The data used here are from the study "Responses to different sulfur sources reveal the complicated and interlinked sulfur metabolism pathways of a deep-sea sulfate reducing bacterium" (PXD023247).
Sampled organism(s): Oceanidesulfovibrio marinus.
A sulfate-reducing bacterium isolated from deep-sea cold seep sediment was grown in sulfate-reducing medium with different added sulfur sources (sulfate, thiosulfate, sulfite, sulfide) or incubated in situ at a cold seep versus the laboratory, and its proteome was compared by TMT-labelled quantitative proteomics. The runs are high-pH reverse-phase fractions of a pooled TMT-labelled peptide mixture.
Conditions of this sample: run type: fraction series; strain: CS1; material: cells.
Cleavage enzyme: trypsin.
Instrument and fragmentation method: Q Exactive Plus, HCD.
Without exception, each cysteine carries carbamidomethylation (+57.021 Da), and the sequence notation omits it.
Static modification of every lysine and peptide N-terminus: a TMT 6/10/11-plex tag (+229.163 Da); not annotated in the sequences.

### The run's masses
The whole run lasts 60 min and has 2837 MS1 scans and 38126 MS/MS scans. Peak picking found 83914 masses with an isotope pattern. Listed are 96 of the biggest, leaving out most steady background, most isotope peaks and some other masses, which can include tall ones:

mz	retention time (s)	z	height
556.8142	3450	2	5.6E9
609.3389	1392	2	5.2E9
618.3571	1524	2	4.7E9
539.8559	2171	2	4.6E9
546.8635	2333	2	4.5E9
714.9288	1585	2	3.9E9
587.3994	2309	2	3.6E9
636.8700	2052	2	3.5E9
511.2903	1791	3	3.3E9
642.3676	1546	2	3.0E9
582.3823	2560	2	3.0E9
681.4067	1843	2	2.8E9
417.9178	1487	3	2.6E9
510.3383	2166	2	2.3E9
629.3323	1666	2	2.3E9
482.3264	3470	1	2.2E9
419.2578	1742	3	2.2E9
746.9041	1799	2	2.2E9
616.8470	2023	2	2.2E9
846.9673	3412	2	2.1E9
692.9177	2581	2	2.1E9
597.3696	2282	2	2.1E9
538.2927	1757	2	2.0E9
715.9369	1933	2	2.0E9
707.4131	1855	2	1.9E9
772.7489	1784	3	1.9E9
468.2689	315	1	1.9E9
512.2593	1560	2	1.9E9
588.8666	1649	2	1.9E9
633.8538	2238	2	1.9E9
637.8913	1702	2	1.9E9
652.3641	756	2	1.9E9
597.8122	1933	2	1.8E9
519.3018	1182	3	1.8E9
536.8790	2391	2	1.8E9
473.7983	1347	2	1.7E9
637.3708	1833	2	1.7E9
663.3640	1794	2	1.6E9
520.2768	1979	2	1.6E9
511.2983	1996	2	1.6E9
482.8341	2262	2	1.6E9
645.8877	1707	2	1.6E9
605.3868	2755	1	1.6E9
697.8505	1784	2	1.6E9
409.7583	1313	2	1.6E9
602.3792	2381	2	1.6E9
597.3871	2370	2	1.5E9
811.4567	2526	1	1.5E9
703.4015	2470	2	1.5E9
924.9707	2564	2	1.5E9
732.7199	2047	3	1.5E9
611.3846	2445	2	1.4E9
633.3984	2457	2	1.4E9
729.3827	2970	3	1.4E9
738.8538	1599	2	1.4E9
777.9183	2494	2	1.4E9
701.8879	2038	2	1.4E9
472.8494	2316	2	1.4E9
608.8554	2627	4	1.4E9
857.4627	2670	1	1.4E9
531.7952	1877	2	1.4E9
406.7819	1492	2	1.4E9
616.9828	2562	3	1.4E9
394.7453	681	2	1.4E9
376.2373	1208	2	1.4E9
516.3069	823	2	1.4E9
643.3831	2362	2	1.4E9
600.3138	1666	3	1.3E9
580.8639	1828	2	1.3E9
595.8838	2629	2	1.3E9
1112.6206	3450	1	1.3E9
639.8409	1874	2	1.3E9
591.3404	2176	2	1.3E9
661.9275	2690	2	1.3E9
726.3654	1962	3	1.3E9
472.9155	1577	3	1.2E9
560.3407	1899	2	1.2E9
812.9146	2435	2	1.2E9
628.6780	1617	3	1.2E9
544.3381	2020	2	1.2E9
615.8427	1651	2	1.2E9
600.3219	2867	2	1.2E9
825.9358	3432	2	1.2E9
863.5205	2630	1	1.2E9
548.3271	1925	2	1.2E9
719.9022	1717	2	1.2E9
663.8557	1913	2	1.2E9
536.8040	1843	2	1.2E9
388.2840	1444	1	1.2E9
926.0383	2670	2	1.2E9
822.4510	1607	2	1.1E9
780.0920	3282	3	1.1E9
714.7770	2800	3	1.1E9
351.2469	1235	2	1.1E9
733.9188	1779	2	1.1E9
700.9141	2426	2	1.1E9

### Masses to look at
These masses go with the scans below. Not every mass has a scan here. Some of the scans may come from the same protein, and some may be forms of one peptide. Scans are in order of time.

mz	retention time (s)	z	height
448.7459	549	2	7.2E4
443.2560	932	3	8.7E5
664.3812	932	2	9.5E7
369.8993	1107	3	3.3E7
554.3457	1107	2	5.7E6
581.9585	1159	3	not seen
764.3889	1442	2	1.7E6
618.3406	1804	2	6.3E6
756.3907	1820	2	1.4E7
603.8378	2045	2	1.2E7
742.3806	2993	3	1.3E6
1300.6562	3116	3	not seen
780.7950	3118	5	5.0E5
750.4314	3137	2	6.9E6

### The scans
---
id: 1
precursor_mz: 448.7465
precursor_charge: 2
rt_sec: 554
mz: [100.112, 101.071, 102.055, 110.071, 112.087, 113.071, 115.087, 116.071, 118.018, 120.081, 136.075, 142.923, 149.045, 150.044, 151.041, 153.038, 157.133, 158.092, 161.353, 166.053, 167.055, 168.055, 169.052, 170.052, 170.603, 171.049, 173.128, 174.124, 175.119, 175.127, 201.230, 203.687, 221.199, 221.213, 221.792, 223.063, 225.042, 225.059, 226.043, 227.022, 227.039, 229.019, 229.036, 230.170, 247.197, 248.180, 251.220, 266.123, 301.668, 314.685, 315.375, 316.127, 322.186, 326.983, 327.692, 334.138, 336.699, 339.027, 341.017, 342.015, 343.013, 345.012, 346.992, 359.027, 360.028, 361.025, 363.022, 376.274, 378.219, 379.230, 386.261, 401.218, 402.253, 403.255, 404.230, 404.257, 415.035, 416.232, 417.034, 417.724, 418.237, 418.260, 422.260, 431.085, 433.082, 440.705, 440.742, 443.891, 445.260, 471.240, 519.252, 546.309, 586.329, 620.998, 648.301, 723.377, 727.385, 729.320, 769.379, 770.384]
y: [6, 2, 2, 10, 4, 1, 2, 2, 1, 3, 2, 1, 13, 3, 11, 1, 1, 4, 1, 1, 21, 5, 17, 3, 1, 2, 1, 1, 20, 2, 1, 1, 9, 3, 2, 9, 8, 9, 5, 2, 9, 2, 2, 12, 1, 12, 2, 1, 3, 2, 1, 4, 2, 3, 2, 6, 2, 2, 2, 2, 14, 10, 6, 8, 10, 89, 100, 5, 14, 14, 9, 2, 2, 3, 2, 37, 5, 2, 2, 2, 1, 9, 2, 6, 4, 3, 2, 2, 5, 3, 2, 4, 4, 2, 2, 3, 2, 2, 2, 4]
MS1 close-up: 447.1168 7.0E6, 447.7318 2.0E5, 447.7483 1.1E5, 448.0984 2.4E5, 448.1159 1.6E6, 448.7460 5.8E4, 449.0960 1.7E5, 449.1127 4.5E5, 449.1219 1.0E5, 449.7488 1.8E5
First choice: not identified

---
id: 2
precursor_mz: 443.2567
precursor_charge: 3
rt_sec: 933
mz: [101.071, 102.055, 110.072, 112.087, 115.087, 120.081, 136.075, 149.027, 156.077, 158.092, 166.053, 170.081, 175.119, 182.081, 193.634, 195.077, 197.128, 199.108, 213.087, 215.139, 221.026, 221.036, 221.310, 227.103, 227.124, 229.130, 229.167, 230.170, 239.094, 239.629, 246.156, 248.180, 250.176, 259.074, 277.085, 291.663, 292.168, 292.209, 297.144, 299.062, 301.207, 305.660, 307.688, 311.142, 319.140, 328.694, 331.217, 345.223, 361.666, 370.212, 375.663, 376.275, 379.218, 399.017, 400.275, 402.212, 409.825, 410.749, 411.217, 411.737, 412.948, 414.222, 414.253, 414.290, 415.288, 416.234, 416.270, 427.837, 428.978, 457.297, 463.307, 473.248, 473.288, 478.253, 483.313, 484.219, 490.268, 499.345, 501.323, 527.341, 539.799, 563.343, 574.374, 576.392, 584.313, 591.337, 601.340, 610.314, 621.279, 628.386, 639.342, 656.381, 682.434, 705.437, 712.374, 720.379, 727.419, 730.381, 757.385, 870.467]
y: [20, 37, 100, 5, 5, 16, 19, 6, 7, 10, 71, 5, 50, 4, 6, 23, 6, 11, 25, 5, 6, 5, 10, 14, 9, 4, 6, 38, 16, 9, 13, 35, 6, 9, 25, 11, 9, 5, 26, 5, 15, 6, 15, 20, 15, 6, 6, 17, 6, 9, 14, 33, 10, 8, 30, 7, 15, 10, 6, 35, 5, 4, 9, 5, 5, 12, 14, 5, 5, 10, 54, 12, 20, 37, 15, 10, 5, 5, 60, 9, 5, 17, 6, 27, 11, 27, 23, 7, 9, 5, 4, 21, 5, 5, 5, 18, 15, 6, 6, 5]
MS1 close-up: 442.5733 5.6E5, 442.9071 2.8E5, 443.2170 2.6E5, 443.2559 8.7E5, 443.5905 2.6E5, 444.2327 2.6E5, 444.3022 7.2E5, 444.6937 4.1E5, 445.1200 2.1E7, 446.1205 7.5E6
First choice: AVTPEQQVAR
ID confidence: 99%
Not ruled out: none found
Labelled peaks: immonium Q 101.071, immonium E 102.055, immonium R-NH3 112.087, y1-NH3 158.092, y1 175.119, y2-NH3 229.130, whole tag 230.170, y2 246.156, b1 301.207, y3 345.223, b2 400.275, y7²⁺ 414.222, b3-H2O 483.313, b3 501.323, y5-NH3 584.313, y5 601.340, y6-H2O 712.374, b5 727.419, y6 730.381

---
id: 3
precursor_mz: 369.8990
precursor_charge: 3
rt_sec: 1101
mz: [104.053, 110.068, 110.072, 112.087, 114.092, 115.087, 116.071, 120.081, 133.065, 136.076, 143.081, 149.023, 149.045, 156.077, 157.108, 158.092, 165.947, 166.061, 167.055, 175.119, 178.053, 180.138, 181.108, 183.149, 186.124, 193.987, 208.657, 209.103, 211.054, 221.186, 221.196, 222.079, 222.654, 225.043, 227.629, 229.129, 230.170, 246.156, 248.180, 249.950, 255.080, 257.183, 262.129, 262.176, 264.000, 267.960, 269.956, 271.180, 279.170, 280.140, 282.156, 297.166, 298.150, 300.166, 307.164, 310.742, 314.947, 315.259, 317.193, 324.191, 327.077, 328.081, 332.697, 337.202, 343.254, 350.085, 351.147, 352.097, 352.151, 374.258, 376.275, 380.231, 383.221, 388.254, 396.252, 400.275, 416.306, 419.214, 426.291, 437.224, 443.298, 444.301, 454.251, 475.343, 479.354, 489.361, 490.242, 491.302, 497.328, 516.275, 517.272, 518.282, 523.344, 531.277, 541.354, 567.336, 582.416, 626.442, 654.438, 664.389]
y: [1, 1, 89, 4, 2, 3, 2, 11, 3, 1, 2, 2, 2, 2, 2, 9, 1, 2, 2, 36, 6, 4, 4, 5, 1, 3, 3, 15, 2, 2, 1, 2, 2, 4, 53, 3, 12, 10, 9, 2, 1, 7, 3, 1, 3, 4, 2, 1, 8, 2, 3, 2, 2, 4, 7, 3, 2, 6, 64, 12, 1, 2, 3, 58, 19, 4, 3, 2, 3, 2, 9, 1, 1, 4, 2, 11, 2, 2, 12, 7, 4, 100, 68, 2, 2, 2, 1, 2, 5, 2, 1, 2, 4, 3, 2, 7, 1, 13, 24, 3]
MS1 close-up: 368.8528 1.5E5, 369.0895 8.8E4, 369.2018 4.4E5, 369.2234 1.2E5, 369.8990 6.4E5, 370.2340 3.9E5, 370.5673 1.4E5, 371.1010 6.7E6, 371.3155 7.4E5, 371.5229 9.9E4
First choice: LTPIHAAR
ID confidence: 99%
Not ruled out: none found
Labelled peaks: immonium H 110.072, immonium R-NH3 112.087, int(AA-CO) 115.087, int(AA) 143.081, y1-H2O 157.108, y1-NH3 158.092, y1 175.119, int(HA-CO) 181.108, int(HA) 209.103, y4²⁺ 227.629, y2-NH3 229.129, whole tag 230.170, y2 246.156, int(HAA) 280.140, y3-NH3 300.166, a1 315.259, y3 317.193, y6²⁺ 332.697, b1 343.254, y7²⁺ 383.221, b5²⁺ 396.252, a2 416.306, b2-H2O 426.291, y4-NH3 437.224, b2 444.301, y4 454.251, b3-H2O 523.344, b3 541.354, y5 567.336, a4 626.442, b4 654.438, y6 664.389

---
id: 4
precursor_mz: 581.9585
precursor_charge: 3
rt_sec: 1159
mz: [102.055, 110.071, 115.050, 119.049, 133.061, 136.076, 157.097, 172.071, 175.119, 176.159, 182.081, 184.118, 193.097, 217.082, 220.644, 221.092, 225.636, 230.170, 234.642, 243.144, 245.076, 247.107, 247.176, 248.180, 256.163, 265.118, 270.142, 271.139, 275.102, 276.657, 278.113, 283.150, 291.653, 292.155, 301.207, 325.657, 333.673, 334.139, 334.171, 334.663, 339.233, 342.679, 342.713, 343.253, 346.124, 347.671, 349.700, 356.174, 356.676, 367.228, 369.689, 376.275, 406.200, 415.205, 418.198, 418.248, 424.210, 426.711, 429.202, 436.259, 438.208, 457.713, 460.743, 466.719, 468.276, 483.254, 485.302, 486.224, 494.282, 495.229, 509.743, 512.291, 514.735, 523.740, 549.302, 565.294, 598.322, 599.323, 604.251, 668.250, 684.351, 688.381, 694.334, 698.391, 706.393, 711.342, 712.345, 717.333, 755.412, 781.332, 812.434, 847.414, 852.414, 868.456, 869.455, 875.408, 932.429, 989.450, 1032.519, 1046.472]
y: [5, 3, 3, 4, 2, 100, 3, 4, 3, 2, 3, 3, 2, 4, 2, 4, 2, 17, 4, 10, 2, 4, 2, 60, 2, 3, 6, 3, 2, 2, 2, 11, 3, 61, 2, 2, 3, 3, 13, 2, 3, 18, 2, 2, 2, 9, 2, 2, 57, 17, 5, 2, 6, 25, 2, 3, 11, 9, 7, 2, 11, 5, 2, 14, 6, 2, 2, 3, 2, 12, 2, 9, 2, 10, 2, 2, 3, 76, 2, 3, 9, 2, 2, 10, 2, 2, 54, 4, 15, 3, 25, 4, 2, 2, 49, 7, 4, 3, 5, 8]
First choice: not identified

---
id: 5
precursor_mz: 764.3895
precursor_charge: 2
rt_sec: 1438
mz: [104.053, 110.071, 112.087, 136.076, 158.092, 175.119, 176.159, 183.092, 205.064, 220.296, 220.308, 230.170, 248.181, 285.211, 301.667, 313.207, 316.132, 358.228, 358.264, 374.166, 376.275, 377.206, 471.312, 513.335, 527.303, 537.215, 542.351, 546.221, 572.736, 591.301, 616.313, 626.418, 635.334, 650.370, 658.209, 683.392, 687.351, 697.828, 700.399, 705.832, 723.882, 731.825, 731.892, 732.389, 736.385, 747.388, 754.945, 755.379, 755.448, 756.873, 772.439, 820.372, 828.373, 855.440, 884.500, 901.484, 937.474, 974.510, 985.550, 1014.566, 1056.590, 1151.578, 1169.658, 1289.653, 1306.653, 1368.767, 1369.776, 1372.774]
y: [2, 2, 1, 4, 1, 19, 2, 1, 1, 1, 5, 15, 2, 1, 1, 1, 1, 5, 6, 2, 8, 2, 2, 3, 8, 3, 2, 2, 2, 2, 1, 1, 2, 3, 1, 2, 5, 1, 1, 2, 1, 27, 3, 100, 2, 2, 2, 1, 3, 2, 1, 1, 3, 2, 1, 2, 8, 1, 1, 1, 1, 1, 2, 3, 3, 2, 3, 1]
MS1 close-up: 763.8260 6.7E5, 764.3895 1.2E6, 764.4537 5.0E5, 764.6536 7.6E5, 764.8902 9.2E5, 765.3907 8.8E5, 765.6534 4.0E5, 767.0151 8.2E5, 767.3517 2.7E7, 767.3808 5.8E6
First choice: M[+15.9949]VDGVYQVTDR
ID confidence: 90%
Not ruled out: none found
Labelled peaks: immonium M 104.053, immonium R-NH3 112.087, immonium Y 136.076, y1-NH3 158.092, y1 175.119, whole tag 230.170, y3-NH3 374.166, b1 377.206, b3-CH4SO 527.303, b3 591.301, b5-CH4SO 683.392, prec-CH4SO²⁺ 732.389, b5 747.388, prec-H2O²⁺ 755.379, y8 937.474, b7-CH4SO 974.510, y10 1151.578, b10-CH4SO 1289.653

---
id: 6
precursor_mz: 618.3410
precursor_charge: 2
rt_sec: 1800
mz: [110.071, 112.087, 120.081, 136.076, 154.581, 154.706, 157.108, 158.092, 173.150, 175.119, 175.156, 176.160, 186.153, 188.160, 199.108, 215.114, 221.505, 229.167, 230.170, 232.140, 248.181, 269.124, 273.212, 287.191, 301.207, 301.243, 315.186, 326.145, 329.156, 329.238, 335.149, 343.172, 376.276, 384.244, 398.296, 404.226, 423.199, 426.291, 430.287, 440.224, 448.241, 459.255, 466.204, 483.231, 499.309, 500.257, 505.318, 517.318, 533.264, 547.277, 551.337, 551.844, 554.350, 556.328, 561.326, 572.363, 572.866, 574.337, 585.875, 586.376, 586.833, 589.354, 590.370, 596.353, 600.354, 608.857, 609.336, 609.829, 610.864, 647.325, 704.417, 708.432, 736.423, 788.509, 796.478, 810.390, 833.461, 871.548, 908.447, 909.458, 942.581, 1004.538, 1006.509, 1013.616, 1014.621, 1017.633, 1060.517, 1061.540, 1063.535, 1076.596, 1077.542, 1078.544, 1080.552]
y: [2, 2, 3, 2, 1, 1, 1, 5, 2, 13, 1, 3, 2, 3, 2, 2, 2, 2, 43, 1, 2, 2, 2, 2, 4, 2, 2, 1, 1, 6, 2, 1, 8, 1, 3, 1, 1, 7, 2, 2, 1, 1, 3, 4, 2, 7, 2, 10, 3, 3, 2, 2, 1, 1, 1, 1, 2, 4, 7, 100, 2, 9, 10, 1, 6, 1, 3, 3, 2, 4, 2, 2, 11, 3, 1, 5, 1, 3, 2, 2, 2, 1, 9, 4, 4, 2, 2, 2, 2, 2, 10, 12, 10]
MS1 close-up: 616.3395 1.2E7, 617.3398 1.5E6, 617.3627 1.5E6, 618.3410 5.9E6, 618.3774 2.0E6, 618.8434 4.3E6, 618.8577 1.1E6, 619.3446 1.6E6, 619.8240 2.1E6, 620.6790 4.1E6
First choice: PVYFPGNGR
ID confidence: 99%
Not ruled out: none found
Labelled peaks: immonium R-NH3 112.087, immonium F 120.081, immonium Y 136.076, y1-H2O 157.108, y1-NH3 158.092, y1 175.119, y2-NH3 215.114, whole tag 230.170, y2 232.140, y3-NH3 329.156, a2 398.296, b2 426.291, y5-NH3 483.231, y5 500.257, b3 589.354, prec-H2O²⁺ 609.336, prec-NH3²⁺ 609.829, y6 647.325, a4 708.432, b4 736.423, y7 810.390, y8 909.458, b7 1004.538

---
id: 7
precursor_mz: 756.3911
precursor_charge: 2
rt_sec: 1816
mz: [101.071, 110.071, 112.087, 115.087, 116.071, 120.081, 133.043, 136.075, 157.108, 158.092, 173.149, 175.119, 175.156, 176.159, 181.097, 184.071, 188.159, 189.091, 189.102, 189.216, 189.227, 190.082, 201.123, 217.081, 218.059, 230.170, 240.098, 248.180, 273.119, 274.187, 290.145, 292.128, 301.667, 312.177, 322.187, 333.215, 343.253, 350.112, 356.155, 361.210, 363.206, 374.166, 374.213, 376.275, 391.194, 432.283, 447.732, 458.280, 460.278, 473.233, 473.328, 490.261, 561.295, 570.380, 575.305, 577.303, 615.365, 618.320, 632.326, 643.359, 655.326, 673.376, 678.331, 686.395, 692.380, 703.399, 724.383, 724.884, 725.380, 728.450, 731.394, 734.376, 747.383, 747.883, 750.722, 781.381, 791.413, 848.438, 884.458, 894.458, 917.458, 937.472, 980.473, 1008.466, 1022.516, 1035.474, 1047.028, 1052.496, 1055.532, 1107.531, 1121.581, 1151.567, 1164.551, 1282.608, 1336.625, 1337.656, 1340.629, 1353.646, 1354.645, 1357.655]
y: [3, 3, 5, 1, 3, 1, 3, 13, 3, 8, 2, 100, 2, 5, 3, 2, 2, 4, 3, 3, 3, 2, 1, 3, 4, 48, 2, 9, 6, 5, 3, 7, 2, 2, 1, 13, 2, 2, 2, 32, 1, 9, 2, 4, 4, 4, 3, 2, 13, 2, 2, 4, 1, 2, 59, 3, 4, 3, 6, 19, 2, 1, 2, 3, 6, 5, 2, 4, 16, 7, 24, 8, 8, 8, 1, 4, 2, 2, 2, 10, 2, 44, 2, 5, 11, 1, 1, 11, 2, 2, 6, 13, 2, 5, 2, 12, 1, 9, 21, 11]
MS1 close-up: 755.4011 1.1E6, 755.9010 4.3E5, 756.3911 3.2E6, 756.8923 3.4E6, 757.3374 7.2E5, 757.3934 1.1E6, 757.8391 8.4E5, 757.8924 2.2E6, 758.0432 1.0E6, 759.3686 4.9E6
Compared with scan 5, the neutral mass is about 16.00 Da lighter. The peaks in common include scan 5's y1, y8 and y10. Moved by the same mass: scan 5's b1 to 361.210, b3 to 575.305, b5 to 731.394.
First choice: MVDGVYQVTDR
ID confidence: 99%
Not ruled out: none found
Labelled peaks: immonium Q 101.071, immonium R-NH3 112.087, immonium Y 136.075, y1-H2O 157.108, y1-NH3 158.092, y1 175.119, int(VT) 201.123, int(TD) 217.081, whole tag 230.170, y2-NH3 273.119, y2 290.145, int(YQ) 292.128, a1 333.215, b1 361.210, y3-NH3 374.166, y3 391.194, a2 432.283, b2 460.278, y4-NH3 473.233, y4 490.261, b3 575.305, y5 618.320, b4 632.326, a5 703.399, b5 731.394, prec-H2O²⁺ 747.383, prec-H2O²⁺ M+1 747.883, y6 781.381, b6 894.458, y8 937.472, b7 1022.516, y9-NH3 1035.474, y9 1052.496, b8 1121.581, y10 1151.567, b10 1337.656

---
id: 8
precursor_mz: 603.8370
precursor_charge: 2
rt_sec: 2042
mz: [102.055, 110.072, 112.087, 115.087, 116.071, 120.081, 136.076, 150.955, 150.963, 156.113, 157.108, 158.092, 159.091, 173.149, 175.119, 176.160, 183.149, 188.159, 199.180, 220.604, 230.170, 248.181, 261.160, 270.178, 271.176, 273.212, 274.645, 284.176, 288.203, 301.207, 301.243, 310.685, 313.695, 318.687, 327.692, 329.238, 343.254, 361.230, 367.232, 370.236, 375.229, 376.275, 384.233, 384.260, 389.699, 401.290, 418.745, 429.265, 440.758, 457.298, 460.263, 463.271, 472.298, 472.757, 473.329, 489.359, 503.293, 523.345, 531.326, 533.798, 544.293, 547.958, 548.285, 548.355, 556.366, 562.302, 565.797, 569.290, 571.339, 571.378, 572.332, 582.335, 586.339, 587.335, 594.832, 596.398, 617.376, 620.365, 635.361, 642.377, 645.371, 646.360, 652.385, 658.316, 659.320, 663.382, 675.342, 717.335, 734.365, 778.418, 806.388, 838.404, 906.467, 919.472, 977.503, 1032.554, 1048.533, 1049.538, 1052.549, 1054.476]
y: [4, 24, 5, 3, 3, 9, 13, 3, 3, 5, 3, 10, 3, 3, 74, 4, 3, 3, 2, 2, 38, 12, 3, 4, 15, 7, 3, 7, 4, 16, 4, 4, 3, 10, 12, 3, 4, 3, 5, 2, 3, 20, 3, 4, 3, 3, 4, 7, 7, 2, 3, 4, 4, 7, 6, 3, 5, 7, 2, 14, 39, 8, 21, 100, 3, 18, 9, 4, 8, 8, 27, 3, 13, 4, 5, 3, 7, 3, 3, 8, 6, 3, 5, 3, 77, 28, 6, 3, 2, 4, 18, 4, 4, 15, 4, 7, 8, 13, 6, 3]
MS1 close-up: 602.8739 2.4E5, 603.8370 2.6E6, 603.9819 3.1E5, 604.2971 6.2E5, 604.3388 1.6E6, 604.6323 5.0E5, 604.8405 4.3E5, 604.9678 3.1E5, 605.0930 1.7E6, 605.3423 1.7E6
First choice: AQDN[+0.9840]FLLR
ID confidence: 99%
Not ruled out: none found
Labelled peaks: immonium R-NH3 112.087, immonium F 120.081, y1-H2O 157.108, y1-NH3 158.092, y1 175.119, whole tag 230.170, int(FL) 261.160, y2-NH3 271.176, a1 273.212, y2 288.203, b1 301.207, y3-NH3 384.260, y3 401.290, b2 429.265, y4-NH3 531.326, b3 544.293, y4 548.355, prec-H2O²⁺ 594.832, y5-NH3 646.360, b4 659.320, y5 663.382, b5 806.388, y7 906.467, b6 919.472, b7 1032.554

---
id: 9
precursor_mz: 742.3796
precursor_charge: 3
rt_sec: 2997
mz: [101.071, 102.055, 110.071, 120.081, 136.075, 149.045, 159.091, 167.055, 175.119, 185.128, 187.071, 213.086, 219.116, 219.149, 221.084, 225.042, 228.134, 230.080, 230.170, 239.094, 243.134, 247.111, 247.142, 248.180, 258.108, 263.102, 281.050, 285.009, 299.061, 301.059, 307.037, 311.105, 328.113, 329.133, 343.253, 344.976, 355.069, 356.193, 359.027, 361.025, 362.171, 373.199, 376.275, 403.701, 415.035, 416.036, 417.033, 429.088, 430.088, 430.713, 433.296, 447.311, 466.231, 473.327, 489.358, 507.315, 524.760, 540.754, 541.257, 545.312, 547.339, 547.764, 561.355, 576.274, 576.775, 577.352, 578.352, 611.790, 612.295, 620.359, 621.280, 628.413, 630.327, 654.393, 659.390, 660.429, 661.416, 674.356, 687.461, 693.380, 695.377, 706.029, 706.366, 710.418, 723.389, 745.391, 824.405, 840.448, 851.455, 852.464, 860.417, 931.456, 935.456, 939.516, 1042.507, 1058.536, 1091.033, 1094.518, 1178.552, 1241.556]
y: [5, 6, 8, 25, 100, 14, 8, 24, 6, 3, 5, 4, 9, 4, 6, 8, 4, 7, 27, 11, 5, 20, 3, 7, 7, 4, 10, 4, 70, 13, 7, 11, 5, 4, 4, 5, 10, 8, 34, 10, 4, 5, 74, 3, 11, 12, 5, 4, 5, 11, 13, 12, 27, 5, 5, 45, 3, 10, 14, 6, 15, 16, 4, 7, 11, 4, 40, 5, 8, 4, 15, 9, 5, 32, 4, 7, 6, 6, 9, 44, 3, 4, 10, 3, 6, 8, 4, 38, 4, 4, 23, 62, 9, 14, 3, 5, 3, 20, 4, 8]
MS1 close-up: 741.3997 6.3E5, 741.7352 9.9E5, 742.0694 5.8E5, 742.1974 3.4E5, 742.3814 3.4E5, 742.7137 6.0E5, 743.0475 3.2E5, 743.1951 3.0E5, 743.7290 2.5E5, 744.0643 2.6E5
First choice: not identified

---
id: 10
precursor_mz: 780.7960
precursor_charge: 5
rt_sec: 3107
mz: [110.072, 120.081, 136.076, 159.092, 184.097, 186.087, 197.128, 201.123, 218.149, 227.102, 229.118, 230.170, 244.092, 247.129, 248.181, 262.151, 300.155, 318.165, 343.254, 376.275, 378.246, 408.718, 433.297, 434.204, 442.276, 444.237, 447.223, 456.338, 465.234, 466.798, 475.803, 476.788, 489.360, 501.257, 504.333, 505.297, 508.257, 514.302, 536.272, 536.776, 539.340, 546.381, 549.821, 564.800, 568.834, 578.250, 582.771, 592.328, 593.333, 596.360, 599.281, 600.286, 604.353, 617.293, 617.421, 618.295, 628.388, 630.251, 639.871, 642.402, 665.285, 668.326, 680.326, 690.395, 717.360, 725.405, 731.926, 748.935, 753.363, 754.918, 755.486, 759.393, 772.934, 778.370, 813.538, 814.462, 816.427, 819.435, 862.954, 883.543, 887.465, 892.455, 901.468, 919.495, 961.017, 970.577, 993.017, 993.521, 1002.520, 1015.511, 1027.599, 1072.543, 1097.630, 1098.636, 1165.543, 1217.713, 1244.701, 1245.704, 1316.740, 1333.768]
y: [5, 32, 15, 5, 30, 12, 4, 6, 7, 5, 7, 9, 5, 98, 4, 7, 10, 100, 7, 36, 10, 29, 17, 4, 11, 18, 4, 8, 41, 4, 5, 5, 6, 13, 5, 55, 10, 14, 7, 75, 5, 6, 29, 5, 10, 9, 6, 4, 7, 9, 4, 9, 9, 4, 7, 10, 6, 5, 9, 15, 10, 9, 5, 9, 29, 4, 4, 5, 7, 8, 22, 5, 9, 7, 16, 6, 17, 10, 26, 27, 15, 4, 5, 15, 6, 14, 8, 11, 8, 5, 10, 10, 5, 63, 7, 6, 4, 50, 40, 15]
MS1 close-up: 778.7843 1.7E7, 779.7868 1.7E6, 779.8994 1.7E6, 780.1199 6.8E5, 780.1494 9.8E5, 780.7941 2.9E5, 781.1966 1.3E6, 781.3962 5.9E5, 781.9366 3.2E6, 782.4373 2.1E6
First choice: AEATDVANAILDGADCVM[+15.9949]LSEETAAGEHPVAAVK
ID confidence: 99%
Not ruled out: none found
Labelled peaks: immonium H 110.072, whole tag 230.170, y1 376.275, y7²⁺ 475.803, y3 546.381, y9²⁺ 568.834, y10²⁺ 604.353, y4 617.421, y11²⁺ 639.871, y12²⁺ 690.395, b5 717.360, y13²⁺ 754.918, y6 813.538, b6 816.427, y14²⁺ 819.435, y15²⁺ 862.954, b7 887.465, y16²⁺ 919.495, y17-CH4SO²⁺ 961.017, y17²⁺ 993.017, y17²⁺ M+1 993.521, b9 1072.543
Probable second peptide in the scan: APTMEGQAIMDEIEGYK [z=3] - y2 539.340, y3 596.360, y4 725.405, b5 759.393, b8 1015.511

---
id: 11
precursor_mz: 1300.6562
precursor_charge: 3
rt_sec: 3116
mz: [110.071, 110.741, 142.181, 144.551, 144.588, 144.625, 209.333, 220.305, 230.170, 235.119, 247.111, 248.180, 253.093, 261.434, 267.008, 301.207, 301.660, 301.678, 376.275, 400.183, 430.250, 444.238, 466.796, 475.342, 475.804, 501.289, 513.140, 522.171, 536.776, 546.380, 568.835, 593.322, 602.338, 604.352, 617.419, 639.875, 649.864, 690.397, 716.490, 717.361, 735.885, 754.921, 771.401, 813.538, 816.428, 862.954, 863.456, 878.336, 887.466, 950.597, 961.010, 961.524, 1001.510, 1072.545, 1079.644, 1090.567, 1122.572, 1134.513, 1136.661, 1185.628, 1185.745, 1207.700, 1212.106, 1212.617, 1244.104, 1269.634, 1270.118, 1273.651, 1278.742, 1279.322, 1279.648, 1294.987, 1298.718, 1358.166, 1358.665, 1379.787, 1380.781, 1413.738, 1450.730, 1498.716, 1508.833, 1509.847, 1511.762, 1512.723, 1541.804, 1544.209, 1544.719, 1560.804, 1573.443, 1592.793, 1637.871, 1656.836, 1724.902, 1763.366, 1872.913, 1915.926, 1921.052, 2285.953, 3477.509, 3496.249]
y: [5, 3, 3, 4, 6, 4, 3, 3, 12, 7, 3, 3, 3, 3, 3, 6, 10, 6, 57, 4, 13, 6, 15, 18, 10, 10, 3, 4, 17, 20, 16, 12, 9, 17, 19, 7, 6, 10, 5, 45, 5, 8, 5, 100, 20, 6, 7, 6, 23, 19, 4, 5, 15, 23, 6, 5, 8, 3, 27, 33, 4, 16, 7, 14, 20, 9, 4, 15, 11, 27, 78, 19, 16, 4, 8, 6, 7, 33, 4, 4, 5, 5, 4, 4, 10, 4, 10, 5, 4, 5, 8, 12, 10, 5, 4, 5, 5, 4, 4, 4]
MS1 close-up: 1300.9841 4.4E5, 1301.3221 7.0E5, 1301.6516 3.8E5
Same neutral mass as scan 10, in a different charge state and at about the same time. The peaks in common include that scan's y6, y7²⁺, y9²⁺, y10²⁺, y11²⁺, y12²⁺, y13²⁺ and y15²⁺.
First choice: AEATDVANAILDGADCVM[+15.9949]LSEETAAGEHPVAAVK
ID confidence: 99%
Not ruled out: none found
Labelled peaks: immonium H 110.071, whole tag 230.170, int(HP) 235.119, int(VM[+15.9949]) 247.111, b1 301.207, y1 376.275, int(DVAN) 400.183, b2 430.250, y2 475.342, y7²⁺ 475.804, b3 501.289, int(DCVM[+15.9949]) 522.171, y3 546.380, y9²⁺ 568.835, b4 602.338, y10²⁺ 604.352, y4 617.419, y11²⁺ 639.875, y12²⁺ 690.397, y5 716.490, b5 717.361, y13²⁺ 754.921, y6 813.538, b6 816.428, y15²⁺ 862.954, y15²⁺ M+1 863.456, b7 887.466, y7 950.597, b8 1001.510, b9 1072.545, y8 1079.644, y19-CH4SO²⁺ 1090.567, y19²⁺ 1122.572, y9 1136.661, b10 1185.628, y10 1207.700, y22-CH4SO²⁺ 1212.106, y22-CH4SO²⁺ M+1 1212.617, y22²⁺ 1244.104, y11 1278.742, prec-CH4SO³⁺ 1279.322, prec-CH4SO³⁺ M+1 1279.648, prec-NH3³⁺ 1294.987, b11 1298.718, y24²⁺ 1358.166, y24²⁺ M+1 1358.665, y12 1379.787, y12 M+1 1380.781, b12 1413.738, y27-NH3²⁺ 1498.716, y13 1508.833, y13 M+1 1509.847, b14 1541.804, b28²⁺ 1544.209, b28²⁺ M+1 1544.719, y14 1637.871, b15 1656.836, y15 1724.902, b17 1915.926

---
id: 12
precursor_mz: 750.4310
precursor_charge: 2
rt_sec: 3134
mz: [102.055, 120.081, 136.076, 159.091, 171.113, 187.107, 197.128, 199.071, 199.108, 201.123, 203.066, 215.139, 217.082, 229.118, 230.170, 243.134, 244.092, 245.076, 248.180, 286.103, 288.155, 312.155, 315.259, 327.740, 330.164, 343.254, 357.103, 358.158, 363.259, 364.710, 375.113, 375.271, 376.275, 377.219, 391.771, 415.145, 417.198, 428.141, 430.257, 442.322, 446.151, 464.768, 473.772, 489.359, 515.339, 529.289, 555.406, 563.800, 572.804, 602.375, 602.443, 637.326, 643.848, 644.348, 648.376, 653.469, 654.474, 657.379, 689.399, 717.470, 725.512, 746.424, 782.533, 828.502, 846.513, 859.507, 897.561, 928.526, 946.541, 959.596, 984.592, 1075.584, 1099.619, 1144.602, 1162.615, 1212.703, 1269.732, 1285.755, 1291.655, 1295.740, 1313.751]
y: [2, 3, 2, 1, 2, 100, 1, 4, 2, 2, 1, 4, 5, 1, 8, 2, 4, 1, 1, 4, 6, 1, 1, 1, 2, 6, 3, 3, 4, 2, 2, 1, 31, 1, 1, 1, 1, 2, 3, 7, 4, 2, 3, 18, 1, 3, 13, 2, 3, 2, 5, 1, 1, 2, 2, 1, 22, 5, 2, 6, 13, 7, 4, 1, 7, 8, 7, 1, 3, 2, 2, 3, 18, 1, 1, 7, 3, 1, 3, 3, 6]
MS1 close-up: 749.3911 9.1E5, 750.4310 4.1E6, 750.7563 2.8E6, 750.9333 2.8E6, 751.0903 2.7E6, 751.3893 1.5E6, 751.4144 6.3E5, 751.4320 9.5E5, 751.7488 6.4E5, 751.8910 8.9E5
First choice: LVLVAGDSDLTPA
ID confidence: 99%
Not ruled out: none found
Labelled peaks: int(VA) 171.113, y2 187.107, int(LT-H2O) 197.128, int(TP) 199.108, int(DL-CO) 201.123, int(DS) 203.066, int(LT) 215.139, int(DL) 229.118, whole tag 230.170, int(AGD) 244.092, y3 288.155, int(DLT-H2O) 312.155, a1 315.259, int(DLT) 330.164, b1 343.254, int(GDSD) 375.113, int(SDLT) 417.198, b2 442.322, b3 555.406, b4 654.474, b5 725.512, b6 782.533, b7 897.561, b8 984.592, b9 1099.619, b10 1212.703, a11 1285.755, b11-H2O 1295.740, b11 1313.751

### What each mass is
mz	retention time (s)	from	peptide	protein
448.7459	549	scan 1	unlabelled	-
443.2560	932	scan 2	AVTPEQQVAR	pyk
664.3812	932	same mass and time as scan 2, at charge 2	AVTPEQQVAR	pyk
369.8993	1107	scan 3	LTPIHAAR	Cytochrome ubiquinol oxidase subunit I (A0ABX6NFY9)
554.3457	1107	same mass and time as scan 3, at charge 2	LTPIHAAR	Cytochrome ubiquinol oxidase subunit I (A0ABX6NFY9)
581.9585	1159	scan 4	unlabelled	-
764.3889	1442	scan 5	M[+15.9949]VDGVYQVTDR	Cytochrome ubiquinol oxidase subunit I (A0ABX6NFY9)
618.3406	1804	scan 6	PVYFPGNGR	pyk
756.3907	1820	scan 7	MVDGVYQVTDR	Cytochrome ubiquinol oxidase subunit I (A0ABX6NFY9)
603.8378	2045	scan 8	AQDN[+0.9840]FLLR	NYN domain-containing protein (A0A6P1ZKG8)
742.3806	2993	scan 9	unlabelled	-
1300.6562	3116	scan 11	AEATDVANAILDGADCVM[+15.9949]LSEETAAGEHPVAAVK	pyk
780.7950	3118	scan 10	AEATDVANAILDGADCVM[+15.9949]LSEETAAGEHPVAAVK	pyk
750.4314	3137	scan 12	LVLVAGDSDLTPA	NYN domain-containing protein (A0A6P1ZKG8)

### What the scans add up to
- Scans 2, 6, 10 and 11: 3 peptides of Pyruvate kinase (pyk, A0A6P1ZEY1). These scans cover residues 294-327, 400-409 and 419-427 of its 473 residues.
- Scans 3, 5 and 7: 2 peptides of Cytochrome ubiquinol oxidase subunit I (E8L03_11605, A0ABX6NFY9). These scans cover residues 164-174 and 356-363 of its 461 residues.
- Scans 8 and 12: 2 peptides of NYN domain-containing protein (DQK91_09150, A0A6P1ZKG8). These scans cover residues 126-133 and 203-215 of its 251 residues.